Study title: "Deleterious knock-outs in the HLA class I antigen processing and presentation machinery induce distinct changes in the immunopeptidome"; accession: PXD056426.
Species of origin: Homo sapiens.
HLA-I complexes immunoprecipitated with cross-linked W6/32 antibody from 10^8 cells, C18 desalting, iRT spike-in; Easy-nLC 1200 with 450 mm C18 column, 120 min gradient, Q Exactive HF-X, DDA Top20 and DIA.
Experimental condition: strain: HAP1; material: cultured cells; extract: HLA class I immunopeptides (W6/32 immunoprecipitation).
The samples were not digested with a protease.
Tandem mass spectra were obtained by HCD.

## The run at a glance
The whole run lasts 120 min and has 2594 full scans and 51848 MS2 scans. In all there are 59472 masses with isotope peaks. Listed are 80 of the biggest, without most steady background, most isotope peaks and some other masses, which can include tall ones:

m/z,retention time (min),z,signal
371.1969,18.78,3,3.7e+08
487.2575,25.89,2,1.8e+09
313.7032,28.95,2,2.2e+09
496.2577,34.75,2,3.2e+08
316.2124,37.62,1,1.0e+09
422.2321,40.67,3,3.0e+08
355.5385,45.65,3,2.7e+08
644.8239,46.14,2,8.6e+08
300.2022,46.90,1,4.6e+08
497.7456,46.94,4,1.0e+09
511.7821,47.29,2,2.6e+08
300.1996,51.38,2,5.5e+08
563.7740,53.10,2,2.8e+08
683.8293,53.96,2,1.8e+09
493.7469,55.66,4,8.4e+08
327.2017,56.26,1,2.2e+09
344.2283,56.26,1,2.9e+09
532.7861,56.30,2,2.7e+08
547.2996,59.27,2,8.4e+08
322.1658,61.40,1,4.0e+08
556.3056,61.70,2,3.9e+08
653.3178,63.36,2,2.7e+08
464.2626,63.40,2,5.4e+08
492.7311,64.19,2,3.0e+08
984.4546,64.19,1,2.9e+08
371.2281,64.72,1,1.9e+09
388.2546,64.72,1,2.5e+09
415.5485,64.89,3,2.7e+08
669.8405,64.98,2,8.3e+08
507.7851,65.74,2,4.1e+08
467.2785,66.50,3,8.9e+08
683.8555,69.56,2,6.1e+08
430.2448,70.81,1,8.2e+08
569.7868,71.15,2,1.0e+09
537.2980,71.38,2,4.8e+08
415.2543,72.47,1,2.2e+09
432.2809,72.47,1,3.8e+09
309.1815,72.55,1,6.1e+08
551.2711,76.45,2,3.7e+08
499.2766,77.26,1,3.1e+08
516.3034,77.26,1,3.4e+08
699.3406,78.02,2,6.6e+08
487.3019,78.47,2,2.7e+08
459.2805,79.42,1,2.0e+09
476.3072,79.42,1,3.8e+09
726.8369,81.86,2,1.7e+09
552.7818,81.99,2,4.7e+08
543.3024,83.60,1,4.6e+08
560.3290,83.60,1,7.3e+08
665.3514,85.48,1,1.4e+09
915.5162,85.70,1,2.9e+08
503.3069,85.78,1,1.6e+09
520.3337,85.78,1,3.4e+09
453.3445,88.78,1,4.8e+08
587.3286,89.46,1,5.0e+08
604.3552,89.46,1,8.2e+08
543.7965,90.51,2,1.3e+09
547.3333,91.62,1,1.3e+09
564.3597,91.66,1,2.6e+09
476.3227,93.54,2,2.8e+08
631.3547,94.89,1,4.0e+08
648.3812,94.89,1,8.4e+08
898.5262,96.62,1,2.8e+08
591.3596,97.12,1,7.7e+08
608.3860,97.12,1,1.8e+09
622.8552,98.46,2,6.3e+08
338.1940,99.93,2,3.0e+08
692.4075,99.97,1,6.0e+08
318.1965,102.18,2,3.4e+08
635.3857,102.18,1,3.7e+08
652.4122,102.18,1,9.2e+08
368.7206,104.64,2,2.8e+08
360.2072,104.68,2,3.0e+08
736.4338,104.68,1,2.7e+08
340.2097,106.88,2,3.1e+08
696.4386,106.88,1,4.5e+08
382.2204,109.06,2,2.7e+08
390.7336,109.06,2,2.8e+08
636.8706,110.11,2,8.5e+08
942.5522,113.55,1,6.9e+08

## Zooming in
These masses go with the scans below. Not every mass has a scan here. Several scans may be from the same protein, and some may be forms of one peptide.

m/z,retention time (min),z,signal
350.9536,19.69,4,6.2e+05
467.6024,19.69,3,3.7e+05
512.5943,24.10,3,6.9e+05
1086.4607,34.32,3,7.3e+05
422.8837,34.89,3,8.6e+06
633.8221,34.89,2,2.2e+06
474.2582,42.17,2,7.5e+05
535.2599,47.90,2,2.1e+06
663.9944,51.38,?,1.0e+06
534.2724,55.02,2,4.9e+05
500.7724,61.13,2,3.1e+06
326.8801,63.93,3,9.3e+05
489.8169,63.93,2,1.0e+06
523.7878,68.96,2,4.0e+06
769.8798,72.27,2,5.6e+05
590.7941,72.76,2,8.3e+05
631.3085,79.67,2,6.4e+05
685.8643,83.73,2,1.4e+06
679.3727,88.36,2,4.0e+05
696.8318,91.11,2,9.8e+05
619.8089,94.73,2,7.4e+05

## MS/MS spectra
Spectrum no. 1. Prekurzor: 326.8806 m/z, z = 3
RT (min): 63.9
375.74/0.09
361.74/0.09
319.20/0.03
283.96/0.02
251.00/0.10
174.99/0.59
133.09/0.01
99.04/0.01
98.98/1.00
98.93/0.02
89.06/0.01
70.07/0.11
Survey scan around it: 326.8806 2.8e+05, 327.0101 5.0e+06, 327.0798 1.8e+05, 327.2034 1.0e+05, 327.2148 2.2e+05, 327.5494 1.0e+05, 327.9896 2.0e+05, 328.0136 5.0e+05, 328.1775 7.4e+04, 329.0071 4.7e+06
Annotated peaks: 319.20 (b6^2) | 375.74 (b7^2 +L) | 70.07 (immonium P)
Rank 1: RLGPRGLPL
Estimated confidence: fairly high
Protein: Integrin alpha-V (ITGAV, P06756)

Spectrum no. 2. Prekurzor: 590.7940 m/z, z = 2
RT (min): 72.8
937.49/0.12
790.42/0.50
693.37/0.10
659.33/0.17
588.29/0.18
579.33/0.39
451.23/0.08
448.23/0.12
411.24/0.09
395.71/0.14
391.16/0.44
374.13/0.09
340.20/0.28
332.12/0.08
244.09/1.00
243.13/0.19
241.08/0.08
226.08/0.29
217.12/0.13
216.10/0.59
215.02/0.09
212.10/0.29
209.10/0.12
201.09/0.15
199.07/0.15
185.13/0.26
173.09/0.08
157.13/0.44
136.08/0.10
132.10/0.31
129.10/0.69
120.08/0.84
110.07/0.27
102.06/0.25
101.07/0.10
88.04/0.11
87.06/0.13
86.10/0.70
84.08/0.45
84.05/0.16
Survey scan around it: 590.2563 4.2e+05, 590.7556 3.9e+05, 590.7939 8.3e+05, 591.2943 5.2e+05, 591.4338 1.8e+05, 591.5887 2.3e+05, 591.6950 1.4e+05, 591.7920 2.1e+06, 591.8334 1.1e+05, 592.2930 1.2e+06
Annotated peaks: 132.10 (y1 +L) | 340.20 (y3 +HA) | 411.24 (y4 +A) | 579.33 (y6 +PA) | 693.37 (y7 +N) | 790.42 (y8 +P) | 395.71 (y8^2) | 937.49 (y9 +F) | 244.09 (b2 +NE) | 391.16 (b3 +F) | 185.13 (y2-H2O) | 226.08 (b2-H2O) | 374.13 (b3-NH3) | 87.06 (a1) | 216.10 (a2) | 209.10 (internal AH) | 212.10 (internal PN) | 448.23 (internal PAAHA) | 451.23 (internal PNPAA) | 588.29 (internal PNPAAH) | 84.05 (immonium E-H2O) | 86.10 (immonium L/I) | 102.06 (immonium E) | 110.07 (immonium H) | 120.08 (immonium F)
Rank 1: NEFPNPAAHAL
Estimated confidence: high
Protein: Mediator of RNA polymerase II transcription subunit 23 (MED23, Q9ULK4)

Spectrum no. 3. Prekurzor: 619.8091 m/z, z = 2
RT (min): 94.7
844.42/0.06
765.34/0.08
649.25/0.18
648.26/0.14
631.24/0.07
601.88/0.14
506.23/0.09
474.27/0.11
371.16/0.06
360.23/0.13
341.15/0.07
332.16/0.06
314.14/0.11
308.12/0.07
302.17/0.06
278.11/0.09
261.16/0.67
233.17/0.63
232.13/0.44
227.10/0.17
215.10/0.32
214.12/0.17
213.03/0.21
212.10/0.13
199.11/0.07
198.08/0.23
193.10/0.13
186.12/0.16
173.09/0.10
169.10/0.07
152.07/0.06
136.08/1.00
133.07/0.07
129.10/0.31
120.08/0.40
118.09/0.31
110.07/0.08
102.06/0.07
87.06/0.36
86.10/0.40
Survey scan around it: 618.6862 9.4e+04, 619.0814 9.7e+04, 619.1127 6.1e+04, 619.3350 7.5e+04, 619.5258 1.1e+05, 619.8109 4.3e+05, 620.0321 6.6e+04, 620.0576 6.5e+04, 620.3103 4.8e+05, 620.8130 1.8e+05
Annotated peaks: 118.09 (y1 +V) | 232.13 (y2 +N) | 765.34 (y7) | 261.16 (b2 +FL) | 360.23 (b3 +V) | 474.27 (b4 +N) | 844.42 (b8) | 214.12 (y2-H2O) | 215.10 (y2-NH3) | 233.17 (a2) | 199.11 (internal PE-CO) | 212.10 (internal NP) | 227.10 (internal PE) | 278.11 (internal YN) | 308.12 (internal SGY) | 314.14 (internal PES) | 341.15 (internal NPE) | 371.16 (internal PESG) | 648.26 (internal PESGYN) | 86.10 (immonium L/I) | 87.06 (immonium N) | 102.06 (immonium E) | 120.08 (immonium F) | 136.08 (immonium Y)
Rank 1: FLVNPESGYNV
Estimated confidence: high
Protein: Actin-related protein 2/3 complex subunit 2 (ARPC2, O15144)

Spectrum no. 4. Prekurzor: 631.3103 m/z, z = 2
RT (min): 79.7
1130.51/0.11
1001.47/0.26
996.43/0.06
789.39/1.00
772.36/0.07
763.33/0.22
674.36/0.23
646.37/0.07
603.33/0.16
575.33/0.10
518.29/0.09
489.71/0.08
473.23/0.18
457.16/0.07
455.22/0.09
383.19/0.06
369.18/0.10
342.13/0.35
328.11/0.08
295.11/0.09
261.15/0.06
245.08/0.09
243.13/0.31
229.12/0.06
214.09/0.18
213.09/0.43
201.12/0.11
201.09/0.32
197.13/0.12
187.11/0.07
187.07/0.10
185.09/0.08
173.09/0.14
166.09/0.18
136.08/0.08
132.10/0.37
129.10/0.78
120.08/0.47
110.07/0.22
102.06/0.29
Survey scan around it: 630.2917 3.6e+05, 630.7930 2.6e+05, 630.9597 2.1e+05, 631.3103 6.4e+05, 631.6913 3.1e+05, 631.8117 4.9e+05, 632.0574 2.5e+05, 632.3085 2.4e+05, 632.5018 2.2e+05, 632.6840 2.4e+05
Annotated peaks: 132.10 (y1 +I) | 261.15 (y2 +E) | 473.23 (y4 +PD) | 603.33 (b5) | 674.36 (b6 +A) | 789.39 (b7 +D) | 1001.47 (b9 +PD) | 1130.51 (b10 +E) | 243.13 (y2-H2O) | 455.22 (y4-H2O) | 575.33 (a5) | 646.37 (a6) | 185.09 (internal DP-CO) | 187.07 (internal AD) | 213.09 (internal DP) | 245.08 (internal DE) | 328.11 (internal DPD) | 342.13 (internal PDE) | 457.16 (internal DPDE) | 102.06 (immonium E) | 120.08 (immonium F)
Rank 1: REFGIADPDEI
Estimated confidence: high
Protein: Peroxisomal acyl-coenzyme A oxidase 1 (ACOX1, Q15067)

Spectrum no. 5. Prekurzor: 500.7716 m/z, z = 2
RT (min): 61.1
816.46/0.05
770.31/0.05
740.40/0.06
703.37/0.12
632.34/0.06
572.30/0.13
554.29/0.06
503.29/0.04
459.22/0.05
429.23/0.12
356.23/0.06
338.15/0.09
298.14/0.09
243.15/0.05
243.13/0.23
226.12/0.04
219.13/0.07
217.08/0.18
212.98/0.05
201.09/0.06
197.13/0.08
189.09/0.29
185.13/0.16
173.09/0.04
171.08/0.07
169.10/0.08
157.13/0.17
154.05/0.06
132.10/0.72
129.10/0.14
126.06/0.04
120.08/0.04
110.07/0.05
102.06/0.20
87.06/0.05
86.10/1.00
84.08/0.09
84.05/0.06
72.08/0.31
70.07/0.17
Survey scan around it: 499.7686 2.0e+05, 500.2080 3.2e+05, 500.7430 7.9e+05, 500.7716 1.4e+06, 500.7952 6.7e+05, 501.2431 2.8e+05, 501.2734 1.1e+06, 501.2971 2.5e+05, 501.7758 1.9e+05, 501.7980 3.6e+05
Annotated peaks: 132.10 (y1 +L) | 429.23 (y4 +PAE) | 217.08 (b2 +SE) | 459.22 (b4 +NK) | 572.30 (b5 +L) | 740.40 (b7 +PA) | 243.13 (y2-H2O) | 554.29 (b5-H2O) | 189.09 (a2) | 169.10 (internal PA) | 173.09 (internal AE-CO) | 201.09 (internal AE) | 243.15 (internal NK) | 298.14 (internal PAE) | 356.23 (internal NKL) | 70.07 (immonium P) | 84.05 (immonium E-H2O) | 84.08 (immonium K-NH3) | 86.10 (immonium L/I) | 87.06 (immonium N) | 102.06 (immonium E)
Rank 1: SENKLPAEL
Estimated confidence: high
Protein: DNA repair nuclease/redox regulator APEX1 (APEX1, P27695)

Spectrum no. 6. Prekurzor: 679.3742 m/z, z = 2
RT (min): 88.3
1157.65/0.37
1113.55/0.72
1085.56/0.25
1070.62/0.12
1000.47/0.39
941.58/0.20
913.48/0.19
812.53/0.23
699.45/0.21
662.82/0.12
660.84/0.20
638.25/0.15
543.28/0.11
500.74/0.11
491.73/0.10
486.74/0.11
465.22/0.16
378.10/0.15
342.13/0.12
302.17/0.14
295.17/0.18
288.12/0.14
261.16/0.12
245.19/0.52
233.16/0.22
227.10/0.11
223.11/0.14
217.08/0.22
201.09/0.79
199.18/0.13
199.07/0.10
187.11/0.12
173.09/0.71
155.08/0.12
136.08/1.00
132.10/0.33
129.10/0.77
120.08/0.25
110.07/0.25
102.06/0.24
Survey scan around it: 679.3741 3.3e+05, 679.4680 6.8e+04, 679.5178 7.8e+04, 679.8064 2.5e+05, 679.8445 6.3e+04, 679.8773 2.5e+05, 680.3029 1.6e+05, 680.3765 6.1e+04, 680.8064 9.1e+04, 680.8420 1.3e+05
Annotated peaks: 132.10 (y1 +L) | 245.19 (y2 +I) | 699.45 (y6) | 812.53 (y7 +L) | 941.58 (y8 +E) | 1070.62 (y9 +E) | 1157.65 (y10 +S) | 201.09 (b2 +AE) | 288.12 (b3 +S) | 465.22 (b8^2) | 1000.47 (b9 +A) | 500.74 (b9^2) | 1113.55 (b10 +L) | 491.73 (b9-H2O^2) | 173.09 (a2) | 1085.56 (a10) | 199.07 (internal ES-H2O) | 217.08 (internal ES) | 102.06 (immonium E)
Rank 1: AESEELNRALIL
Estimated confidence: high
Protein: Mediator of RNA polymerase II transcription subunit 23 (MED23, Q9ULK4)

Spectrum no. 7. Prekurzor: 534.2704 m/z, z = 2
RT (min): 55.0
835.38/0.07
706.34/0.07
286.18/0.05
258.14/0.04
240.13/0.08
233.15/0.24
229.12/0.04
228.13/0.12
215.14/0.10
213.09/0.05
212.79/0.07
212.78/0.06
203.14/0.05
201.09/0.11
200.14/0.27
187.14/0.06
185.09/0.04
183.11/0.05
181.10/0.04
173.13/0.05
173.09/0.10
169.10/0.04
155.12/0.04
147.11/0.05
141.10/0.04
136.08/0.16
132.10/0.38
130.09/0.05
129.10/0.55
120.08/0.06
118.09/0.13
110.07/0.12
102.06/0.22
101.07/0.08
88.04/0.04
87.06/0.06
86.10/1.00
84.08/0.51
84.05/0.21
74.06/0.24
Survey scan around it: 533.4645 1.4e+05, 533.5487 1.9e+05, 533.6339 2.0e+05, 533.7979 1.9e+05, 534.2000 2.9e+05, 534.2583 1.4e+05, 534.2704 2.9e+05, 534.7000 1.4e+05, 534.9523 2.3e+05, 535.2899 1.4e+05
Annotated peaks: 132.10 (y1 +L) | 233.15 (y2 +T) | 258.14 (b2 +KE) | 706.34 (b6) | 835.38 (b7 +E) | 215.14 (y2-H2O) | 240.13 (b2-H2O) | 74.06 (immonium T) | 84.05 (immonium E-H2O) | 84.08 (immonium K-NH3) | 86.10 (immonium L/I) | 102.06 (immonium E) | 120.08 (immonium F)
Rank 1: KEFETAETL
Estimated confidence: high
Protein: DNA-directed RNA polymerase II subunit RPB4 (POLR2D, O15514)

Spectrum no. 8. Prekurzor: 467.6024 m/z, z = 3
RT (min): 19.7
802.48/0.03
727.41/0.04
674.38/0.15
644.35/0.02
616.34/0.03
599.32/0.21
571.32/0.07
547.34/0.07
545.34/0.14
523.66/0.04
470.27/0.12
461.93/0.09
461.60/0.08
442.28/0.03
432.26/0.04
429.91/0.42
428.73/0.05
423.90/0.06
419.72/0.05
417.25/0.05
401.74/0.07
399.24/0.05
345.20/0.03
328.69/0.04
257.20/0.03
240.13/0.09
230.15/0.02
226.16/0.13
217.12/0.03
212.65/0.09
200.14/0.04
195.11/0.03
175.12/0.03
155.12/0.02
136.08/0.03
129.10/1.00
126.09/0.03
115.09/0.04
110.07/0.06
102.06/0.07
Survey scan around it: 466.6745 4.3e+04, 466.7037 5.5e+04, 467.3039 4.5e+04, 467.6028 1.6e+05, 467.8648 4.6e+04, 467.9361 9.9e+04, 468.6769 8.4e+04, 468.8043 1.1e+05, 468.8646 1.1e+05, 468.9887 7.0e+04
Annotated peaks: 417.25 (y3 +ERI) | 545.34 (y4 +K) | 674.38 (y5 +E) | 802.48 (y6 +K) | 401.74 (y6^2) | 399.24 (b3 +REI) | 470.27 (b4 +A) | 599.32 (b5 +E) | 727.41 (b6 +K) | 428.73 (b7^2 +E) | 328.69 (y5-H2O^2) | 419.72 (b7-H2O^2) | 442.28 (a4) | 571.32 (a5) | 461.60 (precursor-H2O^3) | 461.93 (precursor-NH3^3) | 102.06 (immonium E)
Rank 1: REIAEKEKERI
Estimated confidence: high
Protein: Radixin (RDX, P35241)

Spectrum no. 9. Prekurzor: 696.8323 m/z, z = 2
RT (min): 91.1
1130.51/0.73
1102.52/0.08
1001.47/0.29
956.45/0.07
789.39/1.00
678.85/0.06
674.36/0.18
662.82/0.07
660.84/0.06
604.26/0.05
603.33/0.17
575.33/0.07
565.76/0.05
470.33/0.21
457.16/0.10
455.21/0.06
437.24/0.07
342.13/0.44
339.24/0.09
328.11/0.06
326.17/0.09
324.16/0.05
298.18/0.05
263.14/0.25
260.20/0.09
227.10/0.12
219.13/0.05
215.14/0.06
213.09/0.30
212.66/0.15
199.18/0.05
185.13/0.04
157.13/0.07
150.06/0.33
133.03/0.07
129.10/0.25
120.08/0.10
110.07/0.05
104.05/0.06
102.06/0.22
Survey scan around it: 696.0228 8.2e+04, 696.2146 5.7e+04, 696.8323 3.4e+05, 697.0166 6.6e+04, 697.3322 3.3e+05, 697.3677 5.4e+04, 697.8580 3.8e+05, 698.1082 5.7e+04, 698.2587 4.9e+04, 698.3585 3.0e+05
Against scan 4, the neutral mass is about 131.04 Da heavier. Shared peaks include that scan's b5, b6, b7, b9 and b10. Moved by the same mass: that scan's y1 to 263.14 (y2 here), y4 to 604.26 (y5 here).
Annotated peaks: 150.06 (y1 +M) | 263.14 (y2 +I) | 604.26 (y5 +PDE) | 603.33 (b5) | 674.36 (b6 +A) | 789.39 (b7 +D) | 1001.47 (b9 +PD) | 1130.51 (b10 +E) | 565.76 (b10^2) | 575.33 (a5) | 1102.52 (a10) | 157.13 (internal IA-CO) | 185.13 (internal IA) | 213.09 (internal DP) | 328.11 (internal DPD) | 342.13 (internal PDE) | 455.21 (internal PDEI) | 457.16 (internal DPDE) | 102.06 (immonium E) | 104.05 (immonium M) | 120.08 (immonium F)
Rank 1: REFGIADPDEIM
Estimated confidence: high
Protein: Peroxisomal acyl-coenzyme A oxidase 1 (ACOX1, Q15067)

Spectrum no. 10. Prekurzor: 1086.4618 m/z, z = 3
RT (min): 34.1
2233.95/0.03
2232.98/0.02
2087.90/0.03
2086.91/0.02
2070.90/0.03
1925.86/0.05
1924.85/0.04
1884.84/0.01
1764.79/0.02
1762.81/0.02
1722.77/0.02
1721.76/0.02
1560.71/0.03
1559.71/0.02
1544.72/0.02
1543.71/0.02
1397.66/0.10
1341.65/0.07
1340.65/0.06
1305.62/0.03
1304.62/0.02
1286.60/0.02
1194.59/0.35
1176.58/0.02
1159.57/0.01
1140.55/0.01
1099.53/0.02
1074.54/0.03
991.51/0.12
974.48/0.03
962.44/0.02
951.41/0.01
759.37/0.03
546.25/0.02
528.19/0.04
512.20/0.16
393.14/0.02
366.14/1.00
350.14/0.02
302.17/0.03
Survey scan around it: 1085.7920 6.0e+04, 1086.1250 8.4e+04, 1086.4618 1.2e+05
Annotated peaks: no ion series assigned
Rank 1: no confident match

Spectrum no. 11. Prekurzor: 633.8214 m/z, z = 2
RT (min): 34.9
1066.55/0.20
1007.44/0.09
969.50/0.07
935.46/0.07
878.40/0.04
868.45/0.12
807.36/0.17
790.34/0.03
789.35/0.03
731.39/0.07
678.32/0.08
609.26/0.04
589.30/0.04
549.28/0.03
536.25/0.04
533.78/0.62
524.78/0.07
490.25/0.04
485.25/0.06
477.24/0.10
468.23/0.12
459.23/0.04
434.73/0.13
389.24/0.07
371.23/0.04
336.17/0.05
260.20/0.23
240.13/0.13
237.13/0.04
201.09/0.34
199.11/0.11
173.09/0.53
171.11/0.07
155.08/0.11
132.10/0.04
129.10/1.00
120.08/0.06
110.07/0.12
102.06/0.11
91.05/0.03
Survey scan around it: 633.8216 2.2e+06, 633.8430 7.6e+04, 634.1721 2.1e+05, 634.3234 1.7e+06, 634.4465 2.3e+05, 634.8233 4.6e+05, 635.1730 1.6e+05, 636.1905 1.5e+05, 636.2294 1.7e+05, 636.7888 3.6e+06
Annotated peaks: 132.10 (y1 +L) | 260.20 (y2 +K) | 389.24 (y3 +E) | 731.39 (y6 +VNE) | 868.45 (y7 +H) | 434.73 (y7^2) | 969.50 (y8 +T) | 485.25 (y8^2) | 1066.55 (y9 +P) | 533.78 (y9^2) | 201.09 (b2 +AE) | 536.25 (b5 +PTH) | 878.40 (b8 +VNE) | 1007.44 (b9 +E) | 371.23 (y3-H2O) | 524.78 (y9-H2O^2) | 589.30 (y10-H2O^2) | 173.09 (a2) | 171.11 (internal PT-CO) | 199.11 (internal PT) | 237.13 (internal HV) | 336.17 (internal PTH) | 549.28 (internal PTHVN) | 678.32 (internal PTHVNE) | 102.06 (immonium E) | 110.07 (immonium H)
Rank 1: AEPTHVNEEKL
Estimated confidence: high
Protein: A-kinase anchor protein 12 (AKAP12, Q02952)

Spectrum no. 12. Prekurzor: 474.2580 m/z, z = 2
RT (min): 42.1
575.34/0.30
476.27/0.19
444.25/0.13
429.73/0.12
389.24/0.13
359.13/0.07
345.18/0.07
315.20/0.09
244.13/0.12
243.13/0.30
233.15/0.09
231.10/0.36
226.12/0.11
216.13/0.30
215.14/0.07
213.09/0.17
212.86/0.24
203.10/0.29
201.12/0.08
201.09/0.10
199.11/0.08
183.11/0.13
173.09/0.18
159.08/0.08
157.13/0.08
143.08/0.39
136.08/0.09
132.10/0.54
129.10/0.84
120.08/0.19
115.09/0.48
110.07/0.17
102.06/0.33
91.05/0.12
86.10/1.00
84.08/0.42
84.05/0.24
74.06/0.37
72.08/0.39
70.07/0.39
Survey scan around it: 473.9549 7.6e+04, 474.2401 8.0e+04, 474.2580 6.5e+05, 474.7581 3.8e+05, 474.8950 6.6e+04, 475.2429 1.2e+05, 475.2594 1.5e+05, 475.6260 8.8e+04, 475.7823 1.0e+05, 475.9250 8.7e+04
Annotated peaks: 132.10 (y1 +L) | 389.24 (y3 +KE) | 476.27 (y4 +S) | 575.34 (y5 +V) | 143.08 (b2 +AA) | 244.13 (b3 +T) | 243.13 (y2-H2O) | 429.73 (y8-H2O^2) | 226.12 (b3-H2O) | 115.09 (a2) | 216.13 (a3) | 173.09 (internal AT) | 203.10 (internal TE-CO) | 213.09 (internal TE-H2O) | 231.10 (internal TE) | 315.20 (internal VSK) | 345.18 (internal SKE) | 444.25 (internal EVSK) | 72.08 (immonium V) | 74.06 (immonium T) | 84.05 (immonium E-H2O) | 84.08 (immonium K-NH3) | 86.10 (immonium L/I) | 102.06 (immonium E)
Rank 1: AATEVSKEL
Estimated confidence: fairly high
Protein: A-kinase anchor protein 12 (AKAP12, Q02952)

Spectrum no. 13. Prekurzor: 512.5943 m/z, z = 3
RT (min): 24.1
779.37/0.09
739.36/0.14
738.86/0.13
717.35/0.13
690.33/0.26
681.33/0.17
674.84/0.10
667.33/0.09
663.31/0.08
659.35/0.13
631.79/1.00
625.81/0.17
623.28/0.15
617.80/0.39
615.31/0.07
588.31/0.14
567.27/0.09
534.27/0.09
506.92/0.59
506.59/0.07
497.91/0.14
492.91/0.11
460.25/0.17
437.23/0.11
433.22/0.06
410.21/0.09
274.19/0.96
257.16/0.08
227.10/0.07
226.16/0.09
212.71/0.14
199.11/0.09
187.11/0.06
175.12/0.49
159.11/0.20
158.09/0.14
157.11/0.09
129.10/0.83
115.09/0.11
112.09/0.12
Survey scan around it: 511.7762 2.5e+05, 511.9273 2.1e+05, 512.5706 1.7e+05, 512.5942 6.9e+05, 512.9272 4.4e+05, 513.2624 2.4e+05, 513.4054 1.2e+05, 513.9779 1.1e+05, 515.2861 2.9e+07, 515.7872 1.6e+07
Annotated peaks: 175.12 (y1 +R) | 274.19 (y2 +V) | 460.25 (y4 +GE) | 588.31 (y5 +Q) | 717.35 (y6 +E) | 437.23 (y7^2 +R) | 625.81 (y10^2 +FTE) | 690.33 (y11^2 +E) | 433.22 (b3 +REF) | 534.27 (b4 +T) | 663.31 (b5 +E) | 410.21 (b6^2 +R) | 567.27 (b9^2 +EQG) | 631.79 (b10^2 +E) | 681.33 (b11^2 +V) | 157.11 (y1-H2O) | 158.09 (y1-NH3) | 257.16 (y2-NH3) | 623.28 (b10-NH3^2) | 506.59 (precursor-H2O^3) | 506.92 (precursor-NH3^3) | 112.09 (immonium R-NH3)
Rank 1: REFTEREQGEVR
Estimated confidence: high
Protein: Ubiquitin carboxyl-terminal hydrolase isozyme L1 (UCHL1, P09936)

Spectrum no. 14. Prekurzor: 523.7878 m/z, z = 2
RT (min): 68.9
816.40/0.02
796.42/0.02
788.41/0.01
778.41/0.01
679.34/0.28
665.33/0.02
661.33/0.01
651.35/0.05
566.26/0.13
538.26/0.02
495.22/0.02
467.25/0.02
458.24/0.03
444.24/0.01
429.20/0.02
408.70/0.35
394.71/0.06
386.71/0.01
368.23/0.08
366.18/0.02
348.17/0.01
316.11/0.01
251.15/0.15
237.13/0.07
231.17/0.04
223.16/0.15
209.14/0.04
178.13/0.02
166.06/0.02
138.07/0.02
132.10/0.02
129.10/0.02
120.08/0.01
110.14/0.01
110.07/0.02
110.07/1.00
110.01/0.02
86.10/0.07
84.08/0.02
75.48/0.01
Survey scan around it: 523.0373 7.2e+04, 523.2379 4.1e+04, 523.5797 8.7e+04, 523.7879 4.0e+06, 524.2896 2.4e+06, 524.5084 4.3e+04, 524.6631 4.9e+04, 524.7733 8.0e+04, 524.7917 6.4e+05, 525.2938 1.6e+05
Annotated peaks: 132.10 (y1 +L) | 231.17 (y2 +V) | 368.23 (y3 +H) | 796.42 (y7) | 251.15 (b2 +HL) | 366.18 (b3 +D) | 495.22 (b4 +E) | 566.26 (b5 +A) | 679.34 (b6 +I) | 816.40 (b7 +H) | 408.70 (b7^2) | 458.24 (b8^2 +V) | 778.41 (y7-H2O) | 348.17 (b3-H2O) | 661.33 (b6-H2O) | 223.16 (a2) | 538.26 (a5) | 651.35 (a6) | 788.41 (a7) | 209.14 (internal HV-CO) | 237.13 (internal HV) | 316.11 (internal DEA) | 429.20 (internal LDEA) | 86.10 (immonium L/I) | 110.07 (immonium H)
Rank 1: HLDEAIHVL
Estimated confidence: high
Protein: Transcription factor E2-alpha (TCF3, P15923)

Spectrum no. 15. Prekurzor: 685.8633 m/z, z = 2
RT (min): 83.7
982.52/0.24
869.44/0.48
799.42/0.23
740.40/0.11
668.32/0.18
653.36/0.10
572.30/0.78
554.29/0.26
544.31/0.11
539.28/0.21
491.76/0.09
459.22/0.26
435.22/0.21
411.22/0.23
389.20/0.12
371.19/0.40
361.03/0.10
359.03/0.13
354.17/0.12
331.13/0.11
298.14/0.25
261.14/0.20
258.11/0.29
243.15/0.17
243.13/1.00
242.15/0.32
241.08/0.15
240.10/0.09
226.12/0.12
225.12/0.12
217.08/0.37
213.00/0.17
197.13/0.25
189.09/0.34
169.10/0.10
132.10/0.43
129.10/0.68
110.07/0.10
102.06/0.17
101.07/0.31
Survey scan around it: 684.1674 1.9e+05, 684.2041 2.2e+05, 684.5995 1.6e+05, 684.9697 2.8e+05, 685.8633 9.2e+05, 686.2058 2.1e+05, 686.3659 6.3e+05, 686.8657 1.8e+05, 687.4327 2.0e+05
Against scan 5, this peptide measures about 370.18 Da heavier. Shared peaks include scan 5's b2, b4, b5, b7 and y1. Shifted by that mass: scan 5's y4 to 799.42 (y7 here).
Annotated peaks: 132.10 (y1 +L) | 261.14 (y2 +E) | 389.20 (y3 +Q) | 799.42 (y7) | 217.08 (b2 +SE) | 331.13 (b3 +N) | 459.22 (b4 +K) | 572.30 (b5 +L) | 740.40 (b7 +PA) | 869.44 (b8 +E) | 435.22 (b8^2) | 982.52 (b9 +L) | 491.76 (b9^2) | 243.13 (y2-H2O) | 371.19 (y3-H2O) | 554.29 (b5-H2O) | 189.09 (a2) | 544.31 (a5) | 169.10 (internal PA) | 240.10 (internal QE-H2O) | 242.15 (internal LQ) | 243.15 (internal NK) | 258.11 (internal QE) | 298.14 (internal PAE) | 411.22 (internal LPAE) | 539.28 (internal PAELQ) | 668.32 (internal PAELQE) | 101.07 (immonium Q) | 102.06 (immonium E)
Rank 1: SENKLPAELQEL
Estimated confidence: high
Protein: DNA repair nuclease/redox regulator APEX1 (APEX1, P27695)

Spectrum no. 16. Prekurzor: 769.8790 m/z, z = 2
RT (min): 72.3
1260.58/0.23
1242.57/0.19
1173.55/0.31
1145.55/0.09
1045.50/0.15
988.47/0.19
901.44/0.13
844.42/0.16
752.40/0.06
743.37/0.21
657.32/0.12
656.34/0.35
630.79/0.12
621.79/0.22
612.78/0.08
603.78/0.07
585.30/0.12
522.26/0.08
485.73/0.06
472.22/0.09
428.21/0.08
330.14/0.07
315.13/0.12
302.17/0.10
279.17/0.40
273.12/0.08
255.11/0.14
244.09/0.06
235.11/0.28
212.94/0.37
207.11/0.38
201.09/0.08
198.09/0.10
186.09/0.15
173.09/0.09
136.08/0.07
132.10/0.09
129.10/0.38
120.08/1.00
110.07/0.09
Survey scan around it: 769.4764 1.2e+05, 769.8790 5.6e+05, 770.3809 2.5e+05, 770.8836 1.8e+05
Annotated peaks: 132.10 (y1 +L) | 279.17 (y2 +F) | 201.09 (b2 +AE) | 472.22 (b4 +DR) | 585.30 (b5 +L) | 656.34 (b6 +A) | 743.37 (b7 +S) | 844.42 (b8 +T) | 901.44 (b9 +G) | 988.47 (b10 +S) | 1045.50 (b11 +G) | 1173.55 (b12 +Q) | 1260.58 (b13 +S) | 630.79 (b13^2) | 485.73 (b10-H2O^2) | 1242.57 (b13-H2O) | 621.79 (b13-H2O^2) | 173.09 (a2) | 1145.55 (a12) | 186.09 (internal GQ) | 207.11 (internal SF-CO) | 235.11 (internal SF) | 255.11 (internal SGQ-H2O) | 273.12 (internal SGQ) | 330.14 (internal GSGQ) | 120.08 (immonium F)
Rank 1: AEDRLASTGSGQSFL
Estimated confidence: high
Protein: Protein Hook homolog 3 (HOOK3, Q86VS8)

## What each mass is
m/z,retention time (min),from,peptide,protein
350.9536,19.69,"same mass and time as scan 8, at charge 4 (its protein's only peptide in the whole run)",REIAEKEKERI,RDX (rests on one peptide)
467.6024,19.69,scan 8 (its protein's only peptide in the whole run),REIAEKEKERI,RDX (rests on one peptide)
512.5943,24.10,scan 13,REFTEREQGEVR,UCHL1
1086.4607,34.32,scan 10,unlabelled,-
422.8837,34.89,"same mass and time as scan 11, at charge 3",AEPTHVNEEKL,AKAP12
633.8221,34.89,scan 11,AEPTHVNEEKL,AKAP12
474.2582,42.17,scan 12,AATEVSKEL,AKAP12
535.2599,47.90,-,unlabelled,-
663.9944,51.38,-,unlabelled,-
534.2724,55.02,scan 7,KEFETAETL,POLR2D
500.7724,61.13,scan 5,SENKLPAEL,APEX1
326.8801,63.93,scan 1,RLGPRGLPL,ITGAV
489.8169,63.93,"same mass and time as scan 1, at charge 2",RLGPRGLPL,ITGAV
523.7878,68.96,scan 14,HLDEAIHVL,TCF3
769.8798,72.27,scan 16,AEDRLASTGSGQSFL,HOOK3
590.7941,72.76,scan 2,NEFPNPAAHAL,MED23
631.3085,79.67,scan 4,REFGIADPDEI,ACOX1
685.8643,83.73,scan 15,SENKLPAELQEL,APEX1
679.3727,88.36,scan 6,AESEELNRALIL,MED23
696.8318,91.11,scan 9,REFGIADPDEIM,ACOX1
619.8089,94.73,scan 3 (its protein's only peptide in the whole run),FLVNPESGYNV,ARPC2 (rests on one peptide)

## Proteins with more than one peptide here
- Scans 2 and 6: 2 peptides of Mediator of RNA polymerase II transcription subunit 23 (MED23, Q9ULK4). These scans cover residues 678-689 and 1095-1105 of its 1368 residues.
- Scans 4 and 9: 2 peptides of Peroxisomal acyl-coenzyme A oxidase 1 (ACOX1, Q15067). These scans cover residues 75-86 of its 660 residues.
- Scans 5 and 15: 2 peptides of DNA repair nuclease/redox regulator APEX1 (APEX1, P27695). These scans cover residues 100-111 of its 318 residues.
- Scans 11 and 12: 2 peptides of A-kinase anchor protein 12 (AKAP12, Q02952). These scans cover residues 876-884 and 1348-1358 of its 1782 residues.